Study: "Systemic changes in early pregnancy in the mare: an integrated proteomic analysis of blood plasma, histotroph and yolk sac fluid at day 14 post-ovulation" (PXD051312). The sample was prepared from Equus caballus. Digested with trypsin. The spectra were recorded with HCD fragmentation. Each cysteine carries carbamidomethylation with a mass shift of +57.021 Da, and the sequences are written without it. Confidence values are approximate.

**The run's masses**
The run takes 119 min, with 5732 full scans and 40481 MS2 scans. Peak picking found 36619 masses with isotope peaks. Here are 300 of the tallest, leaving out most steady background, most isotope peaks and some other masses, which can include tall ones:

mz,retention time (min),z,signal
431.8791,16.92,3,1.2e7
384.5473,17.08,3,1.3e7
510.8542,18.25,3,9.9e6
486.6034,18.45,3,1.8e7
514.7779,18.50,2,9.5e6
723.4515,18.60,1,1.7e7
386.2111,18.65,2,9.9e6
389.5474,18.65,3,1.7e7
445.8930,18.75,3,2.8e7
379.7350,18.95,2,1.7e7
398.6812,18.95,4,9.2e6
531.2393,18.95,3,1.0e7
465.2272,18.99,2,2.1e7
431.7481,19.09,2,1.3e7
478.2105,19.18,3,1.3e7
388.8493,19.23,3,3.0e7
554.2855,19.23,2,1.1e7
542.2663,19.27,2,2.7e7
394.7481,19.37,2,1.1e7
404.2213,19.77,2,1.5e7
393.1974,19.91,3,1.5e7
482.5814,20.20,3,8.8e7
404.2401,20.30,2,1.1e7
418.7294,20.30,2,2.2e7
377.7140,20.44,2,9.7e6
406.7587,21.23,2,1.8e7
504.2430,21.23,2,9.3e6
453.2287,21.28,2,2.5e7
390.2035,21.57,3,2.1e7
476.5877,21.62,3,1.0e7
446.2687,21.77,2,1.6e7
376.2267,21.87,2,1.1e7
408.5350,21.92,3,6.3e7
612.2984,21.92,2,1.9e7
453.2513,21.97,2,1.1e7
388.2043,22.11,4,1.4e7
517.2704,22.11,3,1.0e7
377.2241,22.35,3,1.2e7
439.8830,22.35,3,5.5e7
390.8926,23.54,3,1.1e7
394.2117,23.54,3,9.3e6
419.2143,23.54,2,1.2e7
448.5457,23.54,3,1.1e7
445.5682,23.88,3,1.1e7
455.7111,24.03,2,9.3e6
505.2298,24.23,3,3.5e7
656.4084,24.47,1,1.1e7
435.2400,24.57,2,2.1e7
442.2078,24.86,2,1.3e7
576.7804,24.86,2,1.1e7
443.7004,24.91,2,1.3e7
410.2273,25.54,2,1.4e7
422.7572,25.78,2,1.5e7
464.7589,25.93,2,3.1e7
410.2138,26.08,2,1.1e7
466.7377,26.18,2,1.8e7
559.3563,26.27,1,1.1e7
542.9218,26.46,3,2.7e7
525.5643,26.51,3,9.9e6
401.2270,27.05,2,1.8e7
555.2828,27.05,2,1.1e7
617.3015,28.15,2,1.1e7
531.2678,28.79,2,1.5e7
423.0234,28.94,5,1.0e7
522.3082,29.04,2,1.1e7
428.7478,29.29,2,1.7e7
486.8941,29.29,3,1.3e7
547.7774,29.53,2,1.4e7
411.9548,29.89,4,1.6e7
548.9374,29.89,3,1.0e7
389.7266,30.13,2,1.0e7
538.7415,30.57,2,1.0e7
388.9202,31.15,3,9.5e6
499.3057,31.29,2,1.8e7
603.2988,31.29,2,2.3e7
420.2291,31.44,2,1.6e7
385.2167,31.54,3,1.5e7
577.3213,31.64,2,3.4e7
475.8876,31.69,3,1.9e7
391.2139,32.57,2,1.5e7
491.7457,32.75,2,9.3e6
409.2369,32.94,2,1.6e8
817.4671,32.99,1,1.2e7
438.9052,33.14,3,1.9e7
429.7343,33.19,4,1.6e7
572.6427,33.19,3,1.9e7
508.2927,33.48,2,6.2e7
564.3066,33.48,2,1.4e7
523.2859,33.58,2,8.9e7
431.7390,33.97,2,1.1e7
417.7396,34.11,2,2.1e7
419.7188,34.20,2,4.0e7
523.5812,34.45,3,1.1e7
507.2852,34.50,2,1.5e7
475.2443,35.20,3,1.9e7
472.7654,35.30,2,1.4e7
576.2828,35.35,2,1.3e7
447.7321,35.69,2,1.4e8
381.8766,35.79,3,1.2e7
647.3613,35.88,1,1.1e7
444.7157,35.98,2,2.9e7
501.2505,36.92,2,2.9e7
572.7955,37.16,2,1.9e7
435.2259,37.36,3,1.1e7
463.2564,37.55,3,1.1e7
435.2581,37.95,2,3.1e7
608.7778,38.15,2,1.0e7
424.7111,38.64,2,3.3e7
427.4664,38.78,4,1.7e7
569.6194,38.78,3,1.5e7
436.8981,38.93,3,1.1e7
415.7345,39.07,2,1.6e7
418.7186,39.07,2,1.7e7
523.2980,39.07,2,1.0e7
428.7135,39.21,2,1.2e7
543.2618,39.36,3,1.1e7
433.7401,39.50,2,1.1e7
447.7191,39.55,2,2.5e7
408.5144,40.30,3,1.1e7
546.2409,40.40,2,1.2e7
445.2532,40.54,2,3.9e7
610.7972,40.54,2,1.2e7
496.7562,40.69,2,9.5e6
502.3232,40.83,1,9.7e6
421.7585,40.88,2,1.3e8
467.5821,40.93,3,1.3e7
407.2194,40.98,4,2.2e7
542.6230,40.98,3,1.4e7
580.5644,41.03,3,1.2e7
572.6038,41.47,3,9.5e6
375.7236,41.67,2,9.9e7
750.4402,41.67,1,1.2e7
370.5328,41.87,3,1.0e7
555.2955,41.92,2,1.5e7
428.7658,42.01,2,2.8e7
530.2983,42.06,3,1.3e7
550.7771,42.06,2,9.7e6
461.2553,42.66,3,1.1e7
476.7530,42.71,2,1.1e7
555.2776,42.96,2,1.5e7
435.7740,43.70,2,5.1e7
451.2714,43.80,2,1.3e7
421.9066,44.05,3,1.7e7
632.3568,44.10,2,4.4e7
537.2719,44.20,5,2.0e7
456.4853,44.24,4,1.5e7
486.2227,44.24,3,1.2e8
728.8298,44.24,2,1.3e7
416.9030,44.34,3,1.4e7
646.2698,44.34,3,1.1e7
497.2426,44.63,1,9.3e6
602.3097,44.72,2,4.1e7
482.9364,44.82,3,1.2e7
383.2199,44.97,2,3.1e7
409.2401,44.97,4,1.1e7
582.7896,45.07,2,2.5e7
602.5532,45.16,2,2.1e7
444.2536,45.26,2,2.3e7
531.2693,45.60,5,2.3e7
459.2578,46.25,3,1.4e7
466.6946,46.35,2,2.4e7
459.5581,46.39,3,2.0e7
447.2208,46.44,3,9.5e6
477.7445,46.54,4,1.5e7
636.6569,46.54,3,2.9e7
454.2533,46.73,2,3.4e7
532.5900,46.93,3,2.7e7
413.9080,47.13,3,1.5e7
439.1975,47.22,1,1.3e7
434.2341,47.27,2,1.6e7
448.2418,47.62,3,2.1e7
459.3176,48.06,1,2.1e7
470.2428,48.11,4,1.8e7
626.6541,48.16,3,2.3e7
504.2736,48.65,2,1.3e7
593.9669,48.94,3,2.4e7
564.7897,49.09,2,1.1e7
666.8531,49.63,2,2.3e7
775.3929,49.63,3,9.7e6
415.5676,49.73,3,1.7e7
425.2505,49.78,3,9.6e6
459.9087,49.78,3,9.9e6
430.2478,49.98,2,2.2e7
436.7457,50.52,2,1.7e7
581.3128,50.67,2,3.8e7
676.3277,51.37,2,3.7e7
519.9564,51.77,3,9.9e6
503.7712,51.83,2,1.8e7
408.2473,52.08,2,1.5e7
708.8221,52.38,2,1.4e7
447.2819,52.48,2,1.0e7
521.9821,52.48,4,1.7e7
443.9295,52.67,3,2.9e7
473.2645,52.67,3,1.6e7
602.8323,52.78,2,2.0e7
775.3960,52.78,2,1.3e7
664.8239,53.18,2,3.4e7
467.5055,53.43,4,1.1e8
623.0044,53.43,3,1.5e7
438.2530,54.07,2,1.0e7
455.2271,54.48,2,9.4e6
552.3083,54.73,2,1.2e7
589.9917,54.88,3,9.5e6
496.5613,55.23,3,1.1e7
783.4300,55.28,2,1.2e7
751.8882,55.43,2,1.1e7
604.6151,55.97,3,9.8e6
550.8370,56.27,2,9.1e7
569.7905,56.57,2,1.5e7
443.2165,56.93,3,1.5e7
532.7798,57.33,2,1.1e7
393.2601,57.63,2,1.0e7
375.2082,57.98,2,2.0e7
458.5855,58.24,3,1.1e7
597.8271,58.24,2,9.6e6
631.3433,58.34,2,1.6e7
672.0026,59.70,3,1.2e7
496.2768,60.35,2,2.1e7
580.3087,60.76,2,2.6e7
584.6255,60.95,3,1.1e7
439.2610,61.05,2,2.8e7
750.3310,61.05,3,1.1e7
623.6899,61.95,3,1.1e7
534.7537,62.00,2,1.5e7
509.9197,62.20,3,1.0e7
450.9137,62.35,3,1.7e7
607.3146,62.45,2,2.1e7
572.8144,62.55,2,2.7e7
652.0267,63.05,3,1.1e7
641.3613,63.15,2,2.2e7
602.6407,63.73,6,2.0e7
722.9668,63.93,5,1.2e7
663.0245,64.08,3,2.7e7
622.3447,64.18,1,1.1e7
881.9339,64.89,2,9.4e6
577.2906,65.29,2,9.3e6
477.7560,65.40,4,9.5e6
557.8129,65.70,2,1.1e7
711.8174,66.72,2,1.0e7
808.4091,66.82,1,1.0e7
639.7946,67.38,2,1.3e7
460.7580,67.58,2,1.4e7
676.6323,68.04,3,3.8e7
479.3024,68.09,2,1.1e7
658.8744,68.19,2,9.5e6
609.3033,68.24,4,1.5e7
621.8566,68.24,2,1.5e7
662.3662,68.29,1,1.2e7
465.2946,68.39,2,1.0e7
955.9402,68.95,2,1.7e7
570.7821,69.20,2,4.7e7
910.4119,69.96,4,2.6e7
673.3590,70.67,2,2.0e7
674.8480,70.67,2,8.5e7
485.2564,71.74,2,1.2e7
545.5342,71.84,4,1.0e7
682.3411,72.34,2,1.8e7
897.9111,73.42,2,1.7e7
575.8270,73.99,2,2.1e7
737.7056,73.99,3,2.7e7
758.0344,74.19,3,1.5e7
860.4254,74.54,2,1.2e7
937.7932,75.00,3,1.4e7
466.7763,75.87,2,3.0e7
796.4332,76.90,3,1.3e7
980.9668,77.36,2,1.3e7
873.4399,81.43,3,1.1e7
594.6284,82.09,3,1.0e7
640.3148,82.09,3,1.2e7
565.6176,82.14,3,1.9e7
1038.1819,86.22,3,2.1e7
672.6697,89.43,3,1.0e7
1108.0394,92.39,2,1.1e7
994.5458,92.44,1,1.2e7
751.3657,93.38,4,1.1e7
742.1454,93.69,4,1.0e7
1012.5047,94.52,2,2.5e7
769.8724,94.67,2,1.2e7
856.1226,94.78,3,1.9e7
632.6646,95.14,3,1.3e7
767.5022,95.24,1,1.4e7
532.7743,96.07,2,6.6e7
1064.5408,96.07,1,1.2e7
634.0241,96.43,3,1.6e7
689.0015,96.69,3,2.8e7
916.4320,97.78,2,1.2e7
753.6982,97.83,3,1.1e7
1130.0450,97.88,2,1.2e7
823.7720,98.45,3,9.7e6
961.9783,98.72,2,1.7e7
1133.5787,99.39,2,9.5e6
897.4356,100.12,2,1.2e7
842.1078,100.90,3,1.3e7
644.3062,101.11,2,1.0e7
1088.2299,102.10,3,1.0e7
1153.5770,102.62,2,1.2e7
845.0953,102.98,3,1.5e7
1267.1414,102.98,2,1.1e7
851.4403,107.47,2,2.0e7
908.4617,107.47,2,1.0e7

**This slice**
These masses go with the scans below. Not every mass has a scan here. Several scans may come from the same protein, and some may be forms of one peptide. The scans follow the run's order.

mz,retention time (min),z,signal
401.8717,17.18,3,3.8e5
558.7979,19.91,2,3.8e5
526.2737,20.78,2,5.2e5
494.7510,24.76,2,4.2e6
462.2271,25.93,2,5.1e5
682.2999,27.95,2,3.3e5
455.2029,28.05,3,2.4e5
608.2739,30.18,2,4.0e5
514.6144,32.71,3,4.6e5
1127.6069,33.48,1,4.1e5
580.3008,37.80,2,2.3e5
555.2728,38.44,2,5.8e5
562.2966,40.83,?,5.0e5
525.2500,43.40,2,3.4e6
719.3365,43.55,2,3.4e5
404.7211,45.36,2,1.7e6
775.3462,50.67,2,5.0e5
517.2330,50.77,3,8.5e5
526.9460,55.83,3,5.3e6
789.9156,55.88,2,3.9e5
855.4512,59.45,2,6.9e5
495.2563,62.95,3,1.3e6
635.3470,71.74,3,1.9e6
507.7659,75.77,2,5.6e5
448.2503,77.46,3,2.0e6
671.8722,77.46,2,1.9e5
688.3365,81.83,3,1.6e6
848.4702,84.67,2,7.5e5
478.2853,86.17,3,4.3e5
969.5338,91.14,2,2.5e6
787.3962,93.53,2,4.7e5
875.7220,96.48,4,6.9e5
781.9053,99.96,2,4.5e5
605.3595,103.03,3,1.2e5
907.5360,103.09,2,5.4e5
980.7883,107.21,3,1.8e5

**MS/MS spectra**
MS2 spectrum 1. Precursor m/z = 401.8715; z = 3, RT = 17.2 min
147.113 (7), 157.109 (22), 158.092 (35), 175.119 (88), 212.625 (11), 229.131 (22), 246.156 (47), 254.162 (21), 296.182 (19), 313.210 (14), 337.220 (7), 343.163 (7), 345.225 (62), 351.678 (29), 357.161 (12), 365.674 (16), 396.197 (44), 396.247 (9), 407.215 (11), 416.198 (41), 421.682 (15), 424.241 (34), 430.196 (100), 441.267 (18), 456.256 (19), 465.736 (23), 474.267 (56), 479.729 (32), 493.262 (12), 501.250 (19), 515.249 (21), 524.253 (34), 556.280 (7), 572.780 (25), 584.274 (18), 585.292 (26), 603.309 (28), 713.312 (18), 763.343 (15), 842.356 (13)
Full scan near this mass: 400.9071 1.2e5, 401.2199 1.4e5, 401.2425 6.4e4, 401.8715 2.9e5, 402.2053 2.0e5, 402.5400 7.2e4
Rank 1: RRQCEEVAR
Assignment confidence: 0.99
Peak identities:
175.119,y1
246.156,y2
345.225,y3
474.267,y4
603.309,y5
763.343,y6
524.253,y8++
313.210,b2
157.109,b2++
441.267,b3
365.674,b5++
430.196,b6++
479.729,b7++
515.249,b8++
158.092,y1-NH3
229.131,y2-NH3
456.256,y4-H2O
296.182,b2-NH3
424.241,b3-NH3
212.625,b3-NH3++
584.274,b4-NH3
713.312,b5-NH3
357.161,b5-NH3++
842.356,b6-NH3
421.682,b6-NH3++
396.197,p-NH3+++

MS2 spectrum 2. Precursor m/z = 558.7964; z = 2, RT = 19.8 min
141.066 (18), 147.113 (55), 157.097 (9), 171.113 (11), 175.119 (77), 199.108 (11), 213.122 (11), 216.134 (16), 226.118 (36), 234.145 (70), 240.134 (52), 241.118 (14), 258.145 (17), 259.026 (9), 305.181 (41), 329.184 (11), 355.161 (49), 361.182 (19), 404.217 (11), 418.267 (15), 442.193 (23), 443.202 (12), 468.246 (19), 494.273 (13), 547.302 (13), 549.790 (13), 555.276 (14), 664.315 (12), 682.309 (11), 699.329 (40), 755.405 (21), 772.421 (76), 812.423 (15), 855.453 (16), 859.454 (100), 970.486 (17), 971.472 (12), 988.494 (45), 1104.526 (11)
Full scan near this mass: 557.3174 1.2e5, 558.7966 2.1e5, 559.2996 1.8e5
Rank 1: KESPQEIASK
Assignment confidence: 0.99
Peak identities:
147.113,y1
234.145,y2
305.181,y3
418.267,y4
547.302,y5
772.421,y7
859.454,y8
988.494,y9
258.145,b2
699.329,b6
812.423,b7
970.486,b9
216.134,y2-H2O
329.184,y6-H2O++
971.472,y9-NH3
240.134,b2-H2O
241.118,b2-NH3
682.309,b6-NH3
549.790,p-H2O++
226.118,internal PQ
355.161,internal PQE
442.193,internal ESPQ
468.246,internal PQEI

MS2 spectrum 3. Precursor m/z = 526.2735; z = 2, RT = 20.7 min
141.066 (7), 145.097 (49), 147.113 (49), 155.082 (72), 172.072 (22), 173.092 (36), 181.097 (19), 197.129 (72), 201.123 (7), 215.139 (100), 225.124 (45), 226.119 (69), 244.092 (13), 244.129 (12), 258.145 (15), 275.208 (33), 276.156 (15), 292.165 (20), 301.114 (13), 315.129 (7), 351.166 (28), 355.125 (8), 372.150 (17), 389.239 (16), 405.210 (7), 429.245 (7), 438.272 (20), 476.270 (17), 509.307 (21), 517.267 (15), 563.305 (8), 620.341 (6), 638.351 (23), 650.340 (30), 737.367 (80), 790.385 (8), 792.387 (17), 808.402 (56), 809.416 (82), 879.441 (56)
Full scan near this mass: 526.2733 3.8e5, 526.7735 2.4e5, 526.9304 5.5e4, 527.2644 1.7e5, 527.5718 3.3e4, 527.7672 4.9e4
Rank 1: ELGNEAYKK
Assignment confidence: 0.99
Peak identities:
147.113,y1
275.208,y2
438.272,y3
509.307,y4
638.351,y5
809.416,y7
405.210,y7++
620.341,y5-H2O
792.387,y7-NH3
225.124,b2-H2O
215.139,a2
517.267,p-H2O++
301.114,internal GNE
315.129,internal NEA
372.150,internal GNEA

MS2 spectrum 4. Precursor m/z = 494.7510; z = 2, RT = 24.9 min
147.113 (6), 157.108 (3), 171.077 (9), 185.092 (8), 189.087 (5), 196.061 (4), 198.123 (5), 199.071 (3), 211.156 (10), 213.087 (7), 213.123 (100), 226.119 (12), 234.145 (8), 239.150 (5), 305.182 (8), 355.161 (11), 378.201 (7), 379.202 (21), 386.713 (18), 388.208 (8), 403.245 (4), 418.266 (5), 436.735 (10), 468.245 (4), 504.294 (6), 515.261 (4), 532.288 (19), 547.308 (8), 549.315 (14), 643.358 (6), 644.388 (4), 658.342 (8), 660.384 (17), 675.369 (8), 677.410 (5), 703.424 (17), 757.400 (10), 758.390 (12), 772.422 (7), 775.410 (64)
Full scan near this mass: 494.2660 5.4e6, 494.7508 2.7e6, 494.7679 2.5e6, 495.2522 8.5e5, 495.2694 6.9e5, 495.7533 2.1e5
Compared with scan 2, the neutral mass is about 128.09 Da lighter. The peaks in common include that scan's y1, y2, y3, y4, y5 and y7.
Rank 1: ESPQEIASK
Assignment confidence: 0.99
Peak identities:
147.113,y1
234.145,y2
305.182,y3
418.266,y4
547.308,y5
675.369,y6
772.422,y7
386.713,y7++
658.342,y6-NH3
378.201,y7-NH3++
199.071,b2-H2O
189.087,a2

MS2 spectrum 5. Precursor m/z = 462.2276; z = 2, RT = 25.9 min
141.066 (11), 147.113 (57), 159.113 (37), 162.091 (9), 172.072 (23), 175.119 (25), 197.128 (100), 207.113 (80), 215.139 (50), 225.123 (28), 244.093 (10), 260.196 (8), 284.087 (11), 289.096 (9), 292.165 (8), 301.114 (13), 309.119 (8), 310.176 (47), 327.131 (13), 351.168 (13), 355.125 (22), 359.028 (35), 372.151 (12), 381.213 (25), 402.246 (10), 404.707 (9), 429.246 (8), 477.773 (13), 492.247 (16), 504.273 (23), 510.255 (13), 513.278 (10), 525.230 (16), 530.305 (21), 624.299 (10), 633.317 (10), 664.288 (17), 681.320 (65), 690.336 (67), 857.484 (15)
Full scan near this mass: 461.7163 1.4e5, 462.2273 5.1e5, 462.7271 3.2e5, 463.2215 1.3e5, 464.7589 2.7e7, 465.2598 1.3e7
Against scan 3, the neutral mass is about 128.09 Da lighter. Shared peaks include that scan's y1. Shifted by that mass: that scan's y3 to 310.176 (y2 here), y4 to 381.213 (y3 here), y5 to 510.255 (y4 here), y7 to 681.320 (y6 here).
Rank 1: ELGNEAYK
Assignment confidence: 0.99
Peak identities:
147.113,y1
310.176,y2
381.213,y3
510.255,y4
624.299,y5
681.320,y6
292.165,y2-H2O
492.247,y4-H2O
664.288,y6-NH3
225.123,b2-H2O
525.230,b5-H2O
215.139,a2
301.114,internal GNE
372.151,internal GNEA

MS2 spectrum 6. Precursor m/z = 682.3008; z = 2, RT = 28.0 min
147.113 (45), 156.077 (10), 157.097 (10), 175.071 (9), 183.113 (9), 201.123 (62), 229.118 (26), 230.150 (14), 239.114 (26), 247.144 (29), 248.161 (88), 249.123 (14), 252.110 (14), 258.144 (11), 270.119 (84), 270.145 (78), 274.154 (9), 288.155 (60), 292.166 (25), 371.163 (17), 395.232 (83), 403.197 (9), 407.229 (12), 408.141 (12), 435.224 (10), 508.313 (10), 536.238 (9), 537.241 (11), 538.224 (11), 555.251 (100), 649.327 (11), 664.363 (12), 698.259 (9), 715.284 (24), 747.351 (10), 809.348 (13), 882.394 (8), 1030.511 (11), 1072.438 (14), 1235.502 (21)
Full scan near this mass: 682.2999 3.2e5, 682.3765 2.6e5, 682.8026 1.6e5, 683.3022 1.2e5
Rank 1: KYEDICPSTHN
Assignment confidence: 0.99
Peak identities:
270.119,y2
371.163,y3
555.251,y5
715.284,y6
1072.438,y9
1235.502,y10
292.166,b2
536.238,b4
649.327,b5
809.348,b6
252.110,y2-H2O
537.241,y5-H2O
538.224,y5-NH3
698.259,y6-NH3
274.154,b2-H2O
403.197,b3-H2O
408.141,internal YED

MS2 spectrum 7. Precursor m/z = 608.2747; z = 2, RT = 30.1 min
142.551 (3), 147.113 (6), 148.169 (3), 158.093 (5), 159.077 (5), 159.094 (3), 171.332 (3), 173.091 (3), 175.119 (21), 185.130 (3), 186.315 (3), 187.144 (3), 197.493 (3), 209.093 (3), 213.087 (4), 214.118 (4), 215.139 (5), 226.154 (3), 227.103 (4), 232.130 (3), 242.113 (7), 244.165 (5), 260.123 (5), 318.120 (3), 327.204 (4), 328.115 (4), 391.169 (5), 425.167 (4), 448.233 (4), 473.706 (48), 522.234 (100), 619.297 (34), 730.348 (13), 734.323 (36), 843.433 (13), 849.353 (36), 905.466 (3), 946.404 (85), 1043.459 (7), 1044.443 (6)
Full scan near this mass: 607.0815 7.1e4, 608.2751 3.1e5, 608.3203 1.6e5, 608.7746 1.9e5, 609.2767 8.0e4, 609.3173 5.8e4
Rank 1: ATPPDDGNLCR
Assignment confidence: 0.99
Peak identities:
175.119,y1
448.233,y3
619.297,y5
734.323,y6
849.353,y7
946.404,y8
473.706,y8++
1043.459,y9
522.234,y9++
173.091,b2
158.093,y1-NH3
318.120,y2-NH3
213.087,internal PD
328.115,internal PDD
425.167,internal PPDD

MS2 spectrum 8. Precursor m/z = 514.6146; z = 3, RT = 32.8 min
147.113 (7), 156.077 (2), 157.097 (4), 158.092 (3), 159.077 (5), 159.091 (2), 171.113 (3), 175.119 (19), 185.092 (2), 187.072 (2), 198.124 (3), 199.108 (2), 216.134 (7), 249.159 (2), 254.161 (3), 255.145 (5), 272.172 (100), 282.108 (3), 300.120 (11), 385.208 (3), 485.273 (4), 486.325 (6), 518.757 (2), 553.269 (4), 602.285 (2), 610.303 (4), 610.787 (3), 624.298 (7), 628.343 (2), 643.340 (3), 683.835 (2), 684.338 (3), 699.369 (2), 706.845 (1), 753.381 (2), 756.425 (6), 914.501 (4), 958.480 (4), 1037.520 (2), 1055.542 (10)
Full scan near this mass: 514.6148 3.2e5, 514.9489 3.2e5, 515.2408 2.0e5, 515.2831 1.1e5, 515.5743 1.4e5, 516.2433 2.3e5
Rank 1: SKPSDLGTKLQDPR
Assignment confidence: 0.85
Peak identities:
175.119,y1
272.172,y2
628.343,y5
216.134,b2
157.097,b3++
914.501,b9
158.092,y1-NH3
254.161,y2-H2O
255.145,y2-NH3
198.124,b2-H2O
199.108,b2-NH3
159.077,internal GT
171.113,internal LG
185.092,internal PS
282.108,internal PSD-H2O
300.120,internal PSD
485.273,internal KLQD

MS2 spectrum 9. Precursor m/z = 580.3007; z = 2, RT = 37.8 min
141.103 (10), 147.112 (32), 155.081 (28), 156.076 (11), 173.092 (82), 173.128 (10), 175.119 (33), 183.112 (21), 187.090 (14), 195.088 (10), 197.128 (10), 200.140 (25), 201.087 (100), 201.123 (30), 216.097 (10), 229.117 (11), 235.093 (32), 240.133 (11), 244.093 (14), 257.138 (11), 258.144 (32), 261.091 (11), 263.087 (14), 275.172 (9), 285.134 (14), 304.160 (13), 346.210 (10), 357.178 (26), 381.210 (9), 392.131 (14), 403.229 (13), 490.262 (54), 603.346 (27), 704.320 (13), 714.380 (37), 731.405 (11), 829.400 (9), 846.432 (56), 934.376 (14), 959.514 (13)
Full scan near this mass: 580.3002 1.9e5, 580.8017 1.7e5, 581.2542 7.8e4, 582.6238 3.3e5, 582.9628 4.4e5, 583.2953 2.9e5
Rank 1: AELDQLSGAQK
Assignment confidence: 0.99
Peak identities:
147.112,y1
275.172,y2
346.210,y3
403.229,y4
490.262,y5
603.346,y6
731.405,y7
846.432,y8
959.514,y9
201.087,b2
258.144,y2-NH3
714.380,y7-NH3
829.400,y8-NH3
173.092,a2
173.128,internal LS-CO
183.112,internal LS-H2O
201.123,internal LS
216.097,internal SGA
229.117,internal LD
244.093,internal DQ
357.178,internal LDQ

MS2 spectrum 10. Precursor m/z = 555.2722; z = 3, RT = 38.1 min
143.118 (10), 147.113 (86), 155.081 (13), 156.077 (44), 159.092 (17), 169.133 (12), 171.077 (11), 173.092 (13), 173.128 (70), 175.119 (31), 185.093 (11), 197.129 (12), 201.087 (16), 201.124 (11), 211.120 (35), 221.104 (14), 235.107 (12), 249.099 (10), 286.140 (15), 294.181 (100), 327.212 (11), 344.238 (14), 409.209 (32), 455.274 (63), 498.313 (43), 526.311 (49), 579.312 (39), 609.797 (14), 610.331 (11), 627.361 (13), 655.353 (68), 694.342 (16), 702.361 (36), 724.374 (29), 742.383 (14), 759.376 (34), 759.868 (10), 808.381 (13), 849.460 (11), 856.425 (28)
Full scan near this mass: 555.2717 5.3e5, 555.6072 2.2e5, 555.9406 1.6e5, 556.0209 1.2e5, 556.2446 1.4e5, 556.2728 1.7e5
Rank 1: ARVQAESNNDGLDFK
Assignment confidence: 0.99
Peak identities:
147.113,y1
294.181,y2
409.209,y3
579.312,y5
694.342,y6
808.381,y7
327.212,b3
455.274,b4
526.311,b5
655.353,b6
742.383,b7
856.425,b8
211.120,b2-NH3
724.374,b7-H2O
498.313,a5
627.361,a6
173.092,internal AE-CO
201.087,internal AE
286.140,internal DGL

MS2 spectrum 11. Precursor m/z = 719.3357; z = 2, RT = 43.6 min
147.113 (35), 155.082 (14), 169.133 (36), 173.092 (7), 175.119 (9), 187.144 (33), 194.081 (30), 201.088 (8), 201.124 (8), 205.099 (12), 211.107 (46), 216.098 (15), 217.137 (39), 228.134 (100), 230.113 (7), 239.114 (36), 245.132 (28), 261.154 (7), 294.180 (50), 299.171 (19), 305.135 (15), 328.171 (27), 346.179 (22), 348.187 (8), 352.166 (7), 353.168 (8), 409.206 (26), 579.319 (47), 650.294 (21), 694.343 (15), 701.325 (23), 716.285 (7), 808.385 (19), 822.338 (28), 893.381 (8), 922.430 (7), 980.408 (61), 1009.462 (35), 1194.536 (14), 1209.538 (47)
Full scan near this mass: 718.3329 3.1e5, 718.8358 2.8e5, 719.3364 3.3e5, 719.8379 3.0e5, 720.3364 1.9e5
Rank 1: VQAESNNDGLDFK isolated at M+1
Assignment confidence: 0.99
Peak identities:
147.113,y1
294.180,y2
409.206,y3
579.319,y5
694.343,y6
808.385,y7
922.430,y8
1009.462,y9
1209.538,y11
228.134,b2
299.171,b3
211.107,b2-NH3
173.092,internal AE-CO
201.088,internal AE

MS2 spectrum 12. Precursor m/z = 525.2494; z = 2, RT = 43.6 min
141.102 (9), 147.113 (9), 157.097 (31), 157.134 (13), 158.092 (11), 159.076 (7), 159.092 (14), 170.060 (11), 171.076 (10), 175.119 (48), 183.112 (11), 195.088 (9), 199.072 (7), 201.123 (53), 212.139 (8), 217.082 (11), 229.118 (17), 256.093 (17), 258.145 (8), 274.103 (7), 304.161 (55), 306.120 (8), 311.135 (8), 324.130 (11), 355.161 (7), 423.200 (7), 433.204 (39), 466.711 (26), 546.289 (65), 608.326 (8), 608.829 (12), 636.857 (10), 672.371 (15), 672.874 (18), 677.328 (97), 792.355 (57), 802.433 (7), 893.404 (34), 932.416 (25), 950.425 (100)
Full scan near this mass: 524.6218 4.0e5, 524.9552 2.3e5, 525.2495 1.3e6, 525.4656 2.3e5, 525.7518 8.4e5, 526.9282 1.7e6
Rank 1: VGTDMLEER
Assignment confidence: 0.99
Peak identities:
175.119,y1
304.161,y2
433.204,y3
546.289,y4
677.328,y5
792.355,y6
893.404,y7
950.425,y8
157.097,b2
258.145,b3
158.092,y1-NH3
932.416,y8-H2O
466.711,y8-H2O++
355.161,b4-H2O
159.076,internal GT
199.072,internal TD-H2O
217.082,internal TD
256.093,internal GTD-H2O
274.103,internal GTD

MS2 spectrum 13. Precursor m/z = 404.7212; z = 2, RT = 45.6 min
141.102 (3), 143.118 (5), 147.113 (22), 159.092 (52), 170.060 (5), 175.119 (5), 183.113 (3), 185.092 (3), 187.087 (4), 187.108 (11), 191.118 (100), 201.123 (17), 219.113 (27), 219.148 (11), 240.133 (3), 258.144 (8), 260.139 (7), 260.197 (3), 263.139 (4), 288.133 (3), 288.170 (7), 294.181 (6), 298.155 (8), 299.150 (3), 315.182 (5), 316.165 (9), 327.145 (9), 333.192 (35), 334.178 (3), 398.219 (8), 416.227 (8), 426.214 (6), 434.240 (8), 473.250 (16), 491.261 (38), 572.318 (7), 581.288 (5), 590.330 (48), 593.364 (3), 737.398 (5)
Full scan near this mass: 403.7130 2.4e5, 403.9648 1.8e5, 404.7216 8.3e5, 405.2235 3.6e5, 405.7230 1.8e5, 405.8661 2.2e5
Rank 1: AFVGTWK
Assignment confidence: 0.99
Peak identities:
147.113,y1
333.192,y2
434.240,y3
491.261,y4
590.330,y5
737.398,y6
219.113,b2
315.182,y2-H2O
316.165,y2-NH3
416.227,y3-H2O
473.250,y4-H2O
572.318,y5-H2O
191.118,a2
240.133,internal VGT-H2O
258.144,internal VGT
260.139,internal TW-CO
288.133,internal TW
159.092,Imm-W

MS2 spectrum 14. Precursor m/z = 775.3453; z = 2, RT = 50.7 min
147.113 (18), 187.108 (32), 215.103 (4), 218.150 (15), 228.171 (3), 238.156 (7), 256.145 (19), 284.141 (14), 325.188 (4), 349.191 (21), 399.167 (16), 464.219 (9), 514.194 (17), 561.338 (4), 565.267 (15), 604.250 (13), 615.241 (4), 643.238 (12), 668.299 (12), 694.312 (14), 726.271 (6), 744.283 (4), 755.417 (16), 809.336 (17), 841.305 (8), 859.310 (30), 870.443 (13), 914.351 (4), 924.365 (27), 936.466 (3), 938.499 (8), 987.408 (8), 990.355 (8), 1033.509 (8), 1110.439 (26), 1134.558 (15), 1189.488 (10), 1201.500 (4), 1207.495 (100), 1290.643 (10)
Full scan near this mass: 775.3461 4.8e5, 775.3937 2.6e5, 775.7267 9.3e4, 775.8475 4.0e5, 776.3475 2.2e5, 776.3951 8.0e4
Rank 1: DVKPWDDETDMAK
Assignment confidence: 0.99
Peak identities:
147.113,y1
218.150,y2
349.191,y3
464.219,y4
565.267,y5
694.312,y6
809.336,y7
924.365,y8
1110.439,y9
1207.495,y10
604.250,y10++
668.299,y11++
215.103,b2
1201.500,b10
1189.488,y10-H2O
325.188,b3-H2O
187.108,a2
228.171,internal VK
256.145,internal PW-CO
284.141,internal PW
399.167,internal PWD
514.194,internal PWDD
643.238,internal PWDDE
744.283,internal PWDDET

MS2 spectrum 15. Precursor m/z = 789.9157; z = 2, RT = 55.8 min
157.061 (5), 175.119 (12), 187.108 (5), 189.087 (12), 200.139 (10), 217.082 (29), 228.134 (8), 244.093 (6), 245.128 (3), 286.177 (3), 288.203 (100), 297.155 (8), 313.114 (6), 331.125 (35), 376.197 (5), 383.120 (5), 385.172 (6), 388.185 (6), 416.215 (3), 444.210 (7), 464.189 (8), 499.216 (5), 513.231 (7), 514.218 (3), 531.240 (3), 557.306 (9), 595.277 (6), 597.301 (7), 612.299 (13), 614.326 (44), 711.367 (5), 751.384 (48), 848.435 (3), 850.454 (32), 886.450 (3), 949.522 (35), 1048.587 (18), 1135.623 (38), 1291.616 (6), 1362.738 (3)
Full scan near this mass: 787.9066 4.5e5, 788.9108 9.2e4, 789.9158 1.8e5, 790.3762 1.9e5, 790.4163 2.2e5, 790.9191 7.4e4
Rank 1: SENLSVVVHGPGDLR
Assignment confidence: 0.99
Peak identities:
175.119,y1
288.203,y2
557.306,y5
614.326,y6
751.384,y7
376.197,y7++
850.454,y8
949.522,y9
1048.587,y10
1135.623,y11
1362.738,y13
217.082,b2
331.125,b3
444.210,b4
531.240,b5
1291.616,b13
597.301,y6-NH3
313.114,b3-H2O
513.231,b5-H2O
514.218,b5-NH3
612.299,b6-H2O
711.367,b7-H2O
189.087,a2
416.215,a4
187.108,internal SV
200.139,internal NL-CO
228.134,internal NL
244.093,internal EN
286.177,internal SVV

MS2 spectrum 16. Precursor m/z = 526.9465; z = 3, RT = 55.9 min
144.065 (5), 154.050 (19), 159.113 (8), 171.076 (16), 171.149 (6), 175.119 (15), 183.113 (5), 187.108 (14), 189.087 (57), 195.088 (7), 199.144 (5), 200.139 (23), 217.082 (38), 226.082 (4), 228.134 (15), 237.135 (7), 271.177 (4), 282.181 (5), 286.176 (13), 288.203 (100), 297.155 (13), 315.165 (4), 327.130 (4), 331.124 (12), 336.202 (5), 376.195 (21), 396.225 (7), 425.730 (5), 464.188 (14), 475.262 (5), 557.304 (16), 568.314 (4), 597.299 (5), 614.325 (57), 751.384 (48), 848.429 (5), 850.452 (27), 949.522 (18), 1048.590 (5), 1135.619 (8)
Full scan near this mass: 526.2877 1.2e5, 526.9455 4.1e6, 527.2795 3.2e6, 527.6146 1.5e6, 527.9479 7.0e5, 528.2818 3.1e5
Same neutral mass as scan 15, at another charge and at about the same time. The peaks in common include that scan's y5, y6, y7, y7++, y8, y9, y10 and y11.
Rank 1: SENLSVVVHGPGDLR
Assignment confidence: 0.99
Peak identities:
175.119,y1
288.203,y2
557.304,y5
614.325,y6
751.384,y7
376.195,y7++
850.452,y8
425.730,y8++
949.522,y9
475.262,y9++
1048.590,y10
1135.619,y11
568.314,y11++
217.082,b2
331.124,b3
271.177,y2-NH3
597.299,y6-NH3
189.087,a2
159.113,internal SV-CO
171.149,internal VV-CO
187.108,internal SV
195.088,internal HG
199.144,internal VV
200.139,internal NL-CO
228.134,internal NL
237.135,internal VH
286.176,internal SVV
297.155,internal NLS-H2O
315.165,internal NLS
327.130,internal GPGD
336.202,internal VVH

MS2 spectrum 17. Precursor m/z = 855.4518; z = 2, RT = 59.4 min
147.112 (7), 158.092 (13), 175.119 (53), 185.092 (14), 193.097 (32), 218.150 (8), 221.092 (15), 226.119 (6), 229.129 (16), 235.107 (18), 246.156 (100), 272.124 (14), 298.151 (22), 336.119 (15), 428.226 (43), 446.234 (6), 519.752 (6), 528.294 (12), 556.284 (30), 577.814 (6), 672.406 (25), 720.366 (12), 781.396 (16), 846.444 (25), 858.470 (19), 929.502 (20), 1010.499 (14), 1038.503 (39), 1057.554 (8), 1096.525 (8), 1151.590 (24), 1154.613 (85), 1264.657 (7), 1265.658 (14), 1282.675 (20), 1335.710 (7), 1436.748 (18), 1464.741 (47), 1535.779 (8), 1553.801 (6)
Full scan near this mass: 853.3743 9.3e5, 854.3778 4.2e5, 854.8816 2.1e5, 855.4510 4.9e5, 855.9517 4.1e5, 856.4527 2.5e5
Rank 1: (ac)-AASRQPQAGELLAEAR
Assignment confidence: 0.99
Peak identities:
175.119,y1
246.156,y2
446.234,y4
672.406,y6
858.470,y8
929.502,y9
1057.554,y10
1154.613,y11
577.814,y11++
1282.675,y12
185.092,b2
272.124,b3
428.226,b4
556.284,b5
781.396,b7
1038.503,b10
519.752,b10++
1151.590,b11
1264.657,b12
1335.710,b13
1464.741,b14
1535.779,b15
158.092,y1-NH3
229.129,y2-NH3
1265.658,y12-NH3
1010.499,a10
1436.748,a14
846.444,p-H2O++
226.119,internal QP

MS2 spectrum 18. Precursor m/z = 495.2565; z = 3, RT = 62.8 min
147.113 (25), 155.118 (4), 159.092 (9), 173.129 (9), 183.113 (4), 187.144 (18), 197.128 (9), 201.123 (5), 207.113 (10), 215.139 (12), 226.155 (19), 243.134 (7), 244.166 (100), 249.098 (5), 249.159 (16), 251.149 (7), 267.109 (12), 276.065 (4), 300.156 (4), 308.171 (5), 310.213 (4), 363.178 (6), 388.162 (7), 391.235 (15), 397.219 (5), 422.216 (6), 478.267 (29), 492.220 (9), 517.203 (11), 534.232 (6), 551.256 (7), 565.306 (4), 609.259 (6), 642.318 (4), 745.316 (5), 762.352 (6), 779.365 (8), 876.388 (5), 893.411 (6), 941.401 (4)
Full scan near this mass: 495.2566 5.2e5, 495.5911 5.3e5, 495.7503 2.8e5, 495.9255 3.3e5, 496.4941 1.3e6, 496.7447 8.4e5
Rank 1: NGIHELDNISFPK
Assignment confidence: 0.99
Peak identities:
147.113,y1
244.166,y2
391.235,y3
478.267,y4
422.216,b4
551.256,b5
779.365,b7
893.411,b8
226.155,y2-H2O
534.232,b5-NH3
762.352,b7-NH3
876.388,b8-NH3
173.129,internal IS-CO
183.113,internal IS-H2O
201.123,internal IS
215.139,internal EL-CO
243.134,internal EL
249.098,internal HE-H2O
251.149,internal IH
267.109,internal HE
308.171,internal GIH

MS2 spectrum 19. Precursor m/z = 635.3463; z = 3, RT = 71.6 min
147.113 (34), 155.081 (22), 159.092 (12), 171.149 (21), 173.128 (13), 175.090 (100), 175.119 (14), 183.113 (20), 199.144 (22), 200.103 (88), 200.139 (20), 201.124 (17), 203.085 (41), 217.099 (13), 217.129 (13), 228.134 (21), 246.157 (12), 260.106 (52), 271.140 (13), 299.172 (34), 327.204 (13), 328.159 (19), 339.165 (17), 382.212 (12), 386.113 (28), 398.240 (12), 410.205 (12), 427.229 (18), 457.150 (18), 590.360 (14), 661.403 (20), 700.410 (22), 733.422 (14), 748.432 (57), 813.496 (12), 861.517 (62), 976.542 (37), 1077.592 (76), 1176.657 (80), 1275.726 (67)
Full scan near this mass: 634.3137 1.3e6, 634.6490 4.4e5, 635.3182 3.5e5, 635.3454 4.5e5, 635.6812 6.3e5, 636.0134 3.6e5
Rank 1: AMGAAQVVVTDLSASRLSK
Assignment confidence: 0.99
Peak identities:
147.113,y1
590.360,y5
661.403,y6
748.432,y7
861.517,y8
976.542,y9
1077.592,y10
1176.657,y11
1275.726,y12
203.085,b2
260.106,b3
175.090,a2
171.149,internal VV-CO
173.128,internal VT-CO
183.113,internal VT-H2O
199.144,internal VV
200.103,internal AQ
200.139,internal QV-CO
201.124,internal VT
228.134,internal QV
271.140,internal AAQ
299.172,internal AQV
327.204,internal QVV
328.159,internal GAAQ
398.240,internal AQVV

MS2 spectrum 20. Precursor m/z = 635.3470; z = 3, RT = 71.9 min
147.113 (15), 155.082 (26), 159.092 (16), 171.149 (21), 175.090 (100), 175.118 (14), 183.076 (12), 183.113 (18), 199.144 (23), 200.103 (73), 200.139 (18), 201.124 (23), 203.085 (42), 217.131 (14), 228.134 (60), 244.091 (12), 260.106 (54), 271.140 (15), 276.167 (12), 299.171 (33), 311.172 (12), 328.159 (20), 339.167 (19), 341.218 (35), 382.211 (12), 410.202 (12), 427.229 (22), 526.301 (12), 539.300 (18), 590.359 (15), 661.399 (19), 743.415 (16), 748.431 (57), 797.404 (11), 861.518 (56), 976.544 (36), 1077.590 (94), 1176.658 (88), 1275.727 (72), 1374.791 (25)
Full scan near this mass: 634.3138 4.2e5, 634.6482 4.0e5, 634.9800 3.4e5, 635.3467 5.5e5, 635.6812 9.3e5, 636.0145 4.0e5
The same precursor as scan 19 and at about the same time. Recurring here: that scan's y5, y6, y7, y8, y9, y10, y11 and y12.
Rank 1: AMGAAQVVVTDLSASRLSK
Assignment confidence: 0.99
Peak identities:
147.113,y1
590.359,y5
661.399,y6
748.431,y7
861.518,y8
976.544,y9
1077.590,y10
539.300,y10++
1176.658,y11
1275.727,y12
1374.791,y13
203.085,b2
260.106,b3
743.415,y14-NH3++
175.090,a2
171.149,internal VV-CO
183.113,internal VT-H2O
199.144,internal VV
200.103,internal AQ
200.139,internal QV-CO
201.124,internal VT
228.134,internal QV
271.140,internal AAQ
299.171,internal AQV
328.159,internal GAAQ

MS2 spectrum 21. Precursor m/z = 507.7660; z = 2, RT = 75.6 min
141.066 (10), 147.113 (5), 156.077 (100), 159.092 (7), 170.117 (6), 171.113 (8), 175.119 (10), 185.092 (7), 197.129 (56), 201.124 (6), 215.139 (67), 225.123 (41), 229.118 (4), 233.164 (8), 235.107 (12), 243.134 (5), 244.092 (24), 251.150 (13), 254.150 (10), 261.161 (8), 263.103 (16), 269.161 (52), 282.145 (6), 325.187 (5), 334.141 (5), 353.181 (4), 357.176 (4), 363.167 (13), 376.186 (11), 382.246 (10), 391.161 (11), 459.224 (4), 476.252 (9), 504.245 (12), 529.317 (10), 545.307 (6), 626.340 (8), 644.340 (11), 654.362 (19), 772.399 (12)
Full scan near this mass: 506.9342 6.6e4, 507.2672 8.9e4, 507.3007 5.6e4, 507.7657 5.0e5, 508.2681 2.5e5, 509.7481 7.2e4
Rank 1: ELGADFILH
Assignment confidence: 0.99
Peak identities:
156.077,y1
269.161,y2
382.246,y3
529.317,y4
644.340,y5
772.399,y7
243.134,b2
251.150,y2-H2O
225.123,b2-H2O
282.145,b3-H2O
353.181,b4-H2O
215.139,a2
171.113,internal LG
233.164,internal FI-CO
235.107,internal DF-CO
244.092,internal GAD
261.161,internal FI
263.103,internal DF
334.141,internal ADF
357.176,internal LGAD
376.186,internal DFI
391.161,internal GADF

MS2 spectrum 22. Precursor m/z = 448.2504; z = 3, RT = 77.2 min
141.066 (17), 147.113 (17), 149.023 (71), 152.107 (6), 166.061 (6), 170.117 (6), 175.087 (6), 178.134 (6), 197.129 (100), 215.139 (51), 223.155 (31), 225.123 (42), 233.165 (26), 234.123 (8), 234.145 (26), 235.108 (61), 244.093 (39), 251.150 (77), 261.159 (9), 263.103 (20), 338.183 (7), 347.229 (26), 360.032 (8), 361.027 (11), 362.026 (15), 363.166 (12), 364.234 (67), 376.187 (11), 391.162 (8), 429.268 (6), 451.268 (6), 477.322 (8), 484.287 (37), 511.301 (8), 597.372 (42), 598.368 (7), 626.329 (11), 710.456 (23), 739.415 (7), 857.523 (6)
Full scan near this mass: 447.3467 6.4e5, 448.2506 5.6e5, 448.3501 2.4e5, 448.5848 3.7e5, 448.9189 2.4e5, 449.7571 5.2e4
Against scan 21, this peptide measures about 328.21 Da heavier. Shifted by that mass: that scan's y1 to 484.287 (y4 here), y2 to 597.372 (y5 here), y3 to 710.456 (y6 here), y4 to 857.523 (y7 here).
Rank 1: ELGADFILHISK
Assignment confidence: 0.99
Peak identities:
147.113,y1
234.145,y2
347.229,y3
484.287,y4
597.372,y5
710.456,y6
857.523,y7
429.268,y7++
225.123,b2-H2O
215.139,a2
244.093,internal GAD
338.183,internal HIS
364.234,internal ILH
376.187,internal DFI
391.162,internal GADF
451.268,internal LHIS
477.322,internal ILHI
511.301,internal FILH

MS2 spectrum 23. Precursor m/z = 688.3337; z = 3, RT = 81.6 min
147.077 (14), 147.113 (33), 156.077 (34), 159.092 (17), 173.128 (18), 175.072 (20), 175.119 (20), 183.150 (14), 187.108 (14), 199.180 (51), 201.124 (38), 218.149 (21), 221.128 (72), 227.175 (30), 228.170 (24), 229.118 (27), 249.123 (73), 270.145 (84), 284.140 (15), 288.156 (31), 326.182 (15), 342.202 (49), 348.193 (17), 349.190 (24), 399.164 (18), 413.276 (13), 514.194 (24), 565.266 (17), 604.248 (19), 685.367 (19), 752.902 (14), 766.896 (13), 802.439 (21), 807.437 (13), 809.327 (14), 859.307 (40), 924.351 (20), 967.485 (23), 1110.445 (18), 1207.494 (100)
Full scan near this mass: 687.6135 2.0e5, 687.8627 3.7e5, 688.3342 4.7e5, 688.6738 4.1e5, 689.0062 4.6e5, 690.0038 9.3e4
Against scan 14, this peptide measures about 513.30 Da heavier. Recurring here: scan 14's y2, y3, y5, y7, y8, y9, y10 and y10++.
Rank 1: SSILLDVKPWDDETDMAK
Assignment confidence: 0.90
Peak identities:
147.113,y1
218.149,y2
349.190,y3
565.266,y5
809.327,y7
924.351,y8
1110.445,y9
1207.494,y10
604.248,y10++
175.072,b2
288.156,b3
685.367,b12++
201.124,y2-NH3
270.145,b3-H2O
147.077,a2
199.180,internal IL-CO
227.175,internal IL
228.170,internal VK
229.118,internal LD
284.140,internal PW
342.202,internal LLD
399.164,internal PWD
514.194,internal PWDD
159.092,Imm-W

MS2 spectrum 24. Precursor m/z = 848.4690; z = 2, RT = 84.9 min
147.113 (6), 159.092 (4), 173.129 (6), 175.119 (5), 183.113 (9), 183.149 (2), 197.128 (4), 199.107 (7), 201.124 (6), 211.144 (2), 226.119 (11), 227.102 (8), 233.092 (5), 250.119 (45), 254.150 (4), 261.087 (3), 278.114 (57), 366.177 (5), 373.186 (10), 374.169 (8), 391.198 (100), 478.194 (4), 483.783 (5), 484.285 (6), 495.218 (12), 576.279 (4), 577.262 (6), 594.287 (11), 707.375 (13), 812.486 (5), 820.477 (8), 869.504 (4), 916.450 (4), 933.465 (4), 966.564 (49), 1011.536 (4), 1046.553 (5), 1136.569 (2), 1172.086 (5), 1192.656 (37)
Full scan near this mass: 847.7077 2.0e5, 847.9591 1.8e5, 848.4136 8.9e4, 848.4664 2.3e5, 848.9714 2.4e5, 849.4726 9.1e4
Rank 1: NYLIPEPGPNEVLLK
Assignment confidence: 0.99
Peak identities:
147.113,y1
812.486,y7
869.504,y8
966.564,y9
483.783,y9++
1192.656,y11
278.114,b2
391.198,b3
261.087,b2-NH3
373.186,b3-H2O
374.169,b3-NH3
250.119,a2
183.149,internal IP-CO
199.107,internal PE-CO
211.144,internal IP
227.102,internal PE
366.177,internal PGPN
495.218,internal PGPNE
594.287,internal PGPNEV
484.285,y9++ isotope

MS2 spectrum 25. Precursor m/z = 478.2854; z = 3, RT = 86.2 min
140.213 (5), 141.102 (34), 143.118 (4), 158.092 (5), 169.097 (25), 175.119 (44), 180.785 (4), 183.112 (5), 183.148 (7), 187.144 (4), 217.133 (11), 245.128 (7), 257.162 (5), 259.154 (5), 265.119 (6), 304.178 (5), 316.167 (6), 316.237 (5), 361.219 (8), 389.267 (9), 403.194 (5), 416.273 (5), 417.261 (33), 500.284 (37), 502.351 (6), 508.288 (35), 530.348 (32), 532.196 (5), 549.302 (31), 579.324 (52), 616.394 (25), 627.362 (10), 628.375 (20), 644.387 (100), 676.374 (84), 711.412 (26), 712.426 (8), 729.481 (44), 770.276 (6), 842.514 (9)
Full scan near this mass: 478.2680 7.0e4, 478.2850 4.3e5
Rank 1: RFILNLPAFSVR
Assignment confidence: 0.99
Peak identities:
175.119,y1
361.219,y3
508.288,y4
579.324,y5
676.374,y6
304.178,b2
417.261,b3
530.348,b4
644.387,b5
158.092,y1-NH3
257.162,y2-NH3
500.284,y9-NH3++
627.362,b5-NH3
389.267,a3
502.351,a4
616.394,a5
141.102,internal PA-CO
169.097,internal PA
316.167,internal PAF
403.194,internal PAFS

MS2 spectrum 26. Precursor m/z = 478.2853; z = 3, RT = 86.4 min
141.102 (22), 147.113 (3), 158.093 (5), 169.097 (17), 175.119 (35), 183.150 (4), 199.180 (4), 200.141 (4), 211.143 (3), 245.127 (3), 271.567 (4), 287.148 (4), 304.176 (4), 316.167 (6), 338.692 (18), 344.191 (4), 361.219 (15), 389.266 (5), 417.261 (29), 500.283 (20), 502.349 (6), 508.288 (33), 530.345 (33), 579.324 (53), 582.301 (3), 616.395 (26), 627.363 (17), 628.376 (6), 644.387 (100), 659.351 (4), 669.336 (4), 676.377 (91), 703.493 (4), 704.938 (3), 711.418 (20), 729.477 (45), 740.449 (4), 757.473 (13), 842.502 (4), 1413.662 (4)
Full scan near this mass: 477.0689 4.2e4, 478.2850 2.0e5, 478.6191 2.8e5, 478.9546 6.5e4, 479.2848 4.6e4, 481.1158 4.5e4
The same precursor as scan 25 and at about the same time. Shared peaks include scan 25's b3, b4, b5, y1, y3, y4, y5 and y6.
Rank 1: RFILNLPAFSVR
Assignment confidence: 0.99
Peak identities:
175.119,y1
361.219,y3
508.288,y4
579.324,y5
676.377,y6
338.692,y6++
304.176,b2
417.261,b3
530.345,b4
644.387,b5
757.473,b6
158.093,y1-NH3
344.191,y3-NH3
659.351,y6-NH3
500.283,y9-NH3++
287.148,b2-NH3
627.363,b5-NH3
740.449,b6-NH3
389.266,a3
502.349,a4
616.395,a5
729.477,a6
141.102,internal PA-CO
169.097,internal PA
183.150,internal LP-CO
211.143,internal LP
316.167,internal PAF

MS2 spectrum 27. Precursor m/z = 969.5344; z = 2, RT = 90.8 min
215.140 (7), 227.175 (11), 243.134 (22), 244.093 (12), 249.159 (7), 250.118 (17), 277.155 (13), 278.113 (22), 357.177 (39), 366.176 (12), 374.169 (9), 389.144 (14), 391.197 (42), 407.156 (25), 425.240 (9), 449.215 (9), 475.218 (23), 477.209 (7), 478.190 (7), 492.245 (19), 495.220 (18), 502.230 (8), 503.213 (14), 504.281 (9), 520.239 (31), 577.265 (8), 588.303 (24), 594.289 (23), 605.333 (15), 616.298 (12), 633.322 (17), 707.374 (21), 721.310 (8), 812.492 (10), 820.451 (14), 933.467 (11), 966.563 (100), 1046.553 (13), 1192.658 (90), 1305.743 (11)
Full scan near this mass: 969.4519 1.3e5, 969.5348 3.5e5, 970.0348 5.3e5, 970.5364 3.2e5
Against scan 24, the neutral mass is about 242.13 Da heavier. The peaks in common include that scan's y7, y9 and y11. Shifted by that mass: scan 24's b2 to 520.239 (b4 here), b3 to 633.322 (b5 here).
Rank 1: LENYLIPEPGPNEVLLK
Assignment confidence: 0.90
Peak identities:
812.492,y7
966.563,y9
1192.658,y11
1305.743,y12
243.134,b2
357.177,b3
520.239,b4
633.322,b5
502.230,b4-H2O
503.213,b4-NH3
616.298,b5-NH3
215.140,a2
492.245,a4
605.333,a5
227.175,internal LI
244.093,internal EN
249.159,internal YL-CO
250.118,internal NY-CO
277.155,internal YL
278.113,internal NY
366.176,internal PGPN
389.144,internal ENY-H2O
391.197,internal NYL
407.156,internal ENY
495.220,internal PGPNE
504.281,internal NYLI
594.289,internal PGPNEV

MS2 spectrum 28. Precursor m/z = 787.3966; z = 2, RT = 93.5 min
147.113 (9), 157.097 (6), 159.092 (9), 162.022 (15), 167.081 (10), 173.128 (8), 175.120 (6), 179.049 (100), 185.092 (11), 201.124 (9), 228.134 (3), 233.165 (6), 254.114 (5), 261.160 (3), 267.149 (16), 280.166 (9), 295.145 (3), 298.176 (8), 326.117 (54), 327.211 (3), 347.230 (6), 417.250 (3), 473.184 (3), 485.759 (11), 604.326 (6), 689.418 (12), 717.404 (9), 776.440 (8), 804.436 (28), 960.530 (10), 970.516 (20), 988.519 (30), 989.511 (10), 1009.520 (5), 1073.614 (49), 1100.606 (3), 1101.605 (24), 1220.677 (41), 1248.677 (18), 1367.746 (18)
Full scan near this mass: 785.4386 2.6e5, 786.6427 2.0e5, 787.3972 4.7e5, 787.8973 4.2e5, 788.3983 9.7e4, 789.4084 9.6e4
Rank 1: IGRYNLSPSIFFC
Assignment confidence: 0.99
Peak identities:
179.049,y1
326.117,y2
473.184,y3
327.211,b3
717.404,b6
804.436,b7
988.519,b9
1101.605,b10
1248.677,b11
970.516,b9-H2O
485.759,b9-H2O++
776.440,a7
960.530,a9
1073.614,a10
1220.677,a11
157.097,internal SP-CO
167.081,internal SP-H2O
173.128,internal LS-CO
185.092,internal SP
201.124,internal LS
228.134,internal NL
233.165,internal IF-CO
261.160,internal IF
267.149,internal FF-CO
280.166,internal LSP-H2O
295.145,internal FF
298.176,internal LSP

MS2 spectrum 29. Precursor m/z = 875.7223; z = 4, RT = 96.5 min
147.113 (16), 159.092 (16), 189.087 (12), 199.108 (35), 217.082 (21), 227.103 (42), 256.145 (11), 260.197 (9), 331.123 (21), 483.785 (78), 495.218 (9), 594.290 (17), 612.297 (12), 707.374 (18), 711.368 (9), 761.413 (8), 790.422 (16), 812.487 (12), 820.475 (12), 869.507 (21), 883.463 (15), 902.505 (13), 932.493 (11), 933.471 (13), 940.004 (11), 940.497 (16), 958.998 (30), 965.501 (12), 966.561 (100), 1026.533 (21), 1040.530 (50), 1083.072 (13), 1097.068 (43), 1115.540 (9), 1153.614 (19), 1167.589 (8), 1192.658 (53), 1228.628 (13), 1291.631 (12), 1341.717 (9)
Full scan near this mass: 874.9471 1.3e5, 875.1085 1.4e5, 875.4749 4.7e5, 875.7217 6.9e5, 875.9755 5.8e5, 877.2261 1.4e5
Rank 1: SENLSVVVHGPGDLRLENYLIPEPGPNEVLLK isolated at M+2
Assignment confidence: 0.90
Peak identities:
147.113,y1
260.197,y2
812.487,y7
869.507,y8
966.561,y9
483.785,y9++
1192.658,y11
217.082,b2
331.123,b3
965.501,b9
1291.631,b13
958.998,b18++
1040.530,b19++
1097.068,b20++
1153.614,b21++
612.297,b6-H2O
711.368,b7-H2O
189.087,a2
199.108,internal PE-CO
227.103,internal PE
495.218,internal PGPNE
594.290,internal PGPNEV

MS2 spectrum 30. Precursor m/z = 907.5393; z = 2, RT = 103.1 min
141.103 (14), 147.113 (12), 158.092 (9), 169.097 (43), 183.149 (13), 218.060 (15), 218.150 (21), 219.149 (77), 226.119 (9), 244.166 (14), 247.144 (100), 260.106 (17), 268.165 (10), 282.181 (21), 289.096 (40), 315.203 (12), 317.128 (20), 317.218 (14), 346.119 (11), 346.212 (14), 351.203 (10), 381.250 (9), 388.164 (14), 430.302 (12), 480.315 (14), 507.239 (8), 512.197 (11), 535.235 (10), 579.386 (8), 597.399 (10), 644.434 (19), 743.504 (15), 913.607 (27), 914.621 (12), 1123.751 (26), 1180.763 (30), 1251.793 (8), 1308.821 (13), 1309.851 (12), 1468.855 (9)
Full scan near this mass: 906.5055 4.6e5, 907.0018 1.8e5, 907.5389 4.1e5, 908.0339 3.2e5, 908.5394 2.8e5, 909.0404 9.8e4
Rank 1: VFVCGAGPIGLVTLLVAK
Assignment confidence: 0.90
Peak identities:
147.113,y1
218.150,y2
317.218,y3
430.302,y4
644.434,y6
743.504,y7
913.607,y9
1123.751,y11
1180.763,y12
1251.793,y13
1308.821,y14
1468.855,y15
247.144,b2
346.212,b3
219.149,a2
218.060,internal CG
226.119,internal AGP
260.106,internal VC
268.165,internal GPI
289.096,internal CGA
317.128,internal VCG
346.119,internal CGAG
381.250,internal PIGL
388.164,internal VCGA
480.315,internal PIGLV

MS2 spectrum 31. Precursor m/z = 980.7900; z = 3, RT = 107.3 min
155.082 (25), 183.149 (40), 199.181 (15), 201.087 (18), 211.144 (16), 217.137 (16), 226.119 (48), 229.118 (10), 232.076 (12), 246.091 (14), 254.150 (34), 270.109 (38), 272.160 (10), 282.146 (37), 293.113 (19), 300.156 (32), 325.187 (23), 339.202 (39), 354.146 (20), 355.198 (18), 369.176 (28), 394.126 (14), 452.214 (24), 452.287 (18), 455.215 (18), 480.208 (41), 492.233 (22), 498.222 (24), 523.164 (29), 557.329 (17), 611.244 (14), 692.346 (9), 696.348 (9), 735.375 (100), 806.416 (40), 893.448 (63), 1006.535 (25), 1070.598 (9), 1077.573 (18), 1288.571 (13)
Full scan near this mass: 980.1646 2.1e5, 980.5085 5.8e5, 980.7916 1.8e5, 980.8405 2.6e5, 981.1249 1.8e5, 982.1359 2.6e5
Rank 1: DDYEVSCPELDQLVEAALSAPGVYGSR
Assignment confidence: 0.90
Peak identities:
735.375,y7
806.416,y8
893.448,y9
1006.535,y10
1077.573,y11
394.126,b3
523.164,b4
282.146,y5-H2O++
226.119,internal APG
254.150,internal PGV
272.160,internal ALS
300.156,internal VEA
325.187,internal APGV
455.215,internal PELD

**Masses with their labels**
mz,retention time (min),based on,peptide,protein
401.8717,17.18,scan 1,RRQCEEVAR,GALK1
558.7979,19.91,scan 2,KESPQEIASK,SORD
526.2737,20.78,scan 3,ELGNEAYKK,STIP1
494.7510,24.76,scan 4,ESPQEIASK,SORD
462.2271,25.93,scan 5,ELGNEAYK,STIP1
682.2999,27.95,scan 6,KYEDICPSTHN,EIF5A
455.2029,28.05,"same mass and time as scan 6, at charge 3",KYEDICPSTHN,EIF5A
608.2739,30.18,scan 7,ATPPDDGNLCR,SORD
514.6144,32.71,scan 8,SKPSDLGTKLQDPR,STIP1
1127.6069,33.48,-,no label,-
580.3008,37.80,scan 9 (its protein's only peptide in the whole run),AELDQLSGAQK,ABCG2 (rests on one peptide)
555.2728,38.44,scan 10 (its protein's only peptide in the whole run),ARVQAESNNDGLDFK,NEU2 (rests on one peptide)
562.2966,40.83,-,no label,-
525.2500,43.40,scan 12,VGTDMLEER,EEF1B2
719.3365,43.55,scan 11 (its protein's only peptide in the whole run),VQAESNNDGLDFK isolated at M+1,NEU2 (rests on one peptide)
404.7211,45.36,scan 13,AFVGTWK,FABP3
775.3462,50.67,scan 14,DVKPWDDETDMAK,EEF1B2
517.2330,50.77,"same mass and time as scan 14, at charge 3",DVKPWDDETDMAK,EEF1B2
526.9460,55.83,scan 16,SENLSVVVHGPGDLR,SORD
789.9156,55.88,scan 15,SENLSVVVHGPGDLR,SORD
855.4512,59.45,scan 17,(ac)-AASRQPQAGELLAEAR,GALK1
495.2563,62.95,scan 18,NGIHELDNISFPK,PSMB2
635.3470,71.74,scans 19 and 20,AMGAAQVVVTDLSASRLSK,SORD
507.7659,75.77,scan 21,ELGADFILH,SORD
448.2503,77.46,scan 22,ELGADFILHISK,SORD
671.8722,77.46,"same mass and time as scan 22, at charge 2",ELGADFILHISK,SORD
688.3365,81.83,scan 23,SSILLDVKPWDDETDMAK,EEF1B2
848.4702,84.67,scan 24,NYLIPEPGPNEVLLK,SORD
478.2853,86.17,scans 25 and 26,RFILNLPAFSVR,PSMB2
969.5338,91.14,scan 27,LENYLIPEPGPNEVLLK,SORD
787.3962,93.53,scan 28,IGRYNLSPSIFFC,SORD
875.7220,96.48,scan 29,SENLSVVVHGPGDLRLENYLIPEPGPNEVLLK isolated at M+2,SORD
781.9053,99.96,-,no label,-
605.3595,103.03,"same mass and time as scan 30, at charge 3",VFVCGAGPIGLVTLLVAK,SORD
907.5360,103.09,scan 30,VFVCGAGPIGLVTLLVAK,SORD
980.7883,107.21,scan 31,DDYEVSCPELDQLVEAALSAPGVYGSR,GALK1

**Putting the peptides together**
- Scans 1, 17 and 31: 3 peptides of Galactokinase 1 (GALK1, F7DHW2). These scans cover residues 2-17, 240-248 and 379-405 of its 455 residues.
- Scans 2, 4, 7, 15, 16, 19, 20, 21, 22, 24, 27, 28, 29 and 30: 12 peptides of Sorbitol dehydrogenase (SORD, F7A1C3). These scans cover residues 6-37, 107-130, 175-211 and 214-234 of its 356 residues.
- Scans 3, 5 and 8: 3 peptides of Stress-induced-phosphoprotein 1 (STIP1, F7E1X2). These scans cover residues 161-174 and 230-238 of its 543 residues.
- Scans 10 and 11: 2 peptides of exo-alpha-sialidase (NEU2, A0A3Q2HWQ9). These scans cover residues 280-294 of its 417 residues.
- Scans 12, 14 and 23: 3 peptides of Eukaryotic translation elongation factor 1 beta 2 (EEF1B2, F6X756). These scans cover residues 177-194 and 235-243 of its 262 residues.
- Scans 18, 25 and 26: 2 peptides of Proteasome subunit beta (PSMB2, F6WL01). These scans cover residues 170-181 and 186-198 of its 201 residues.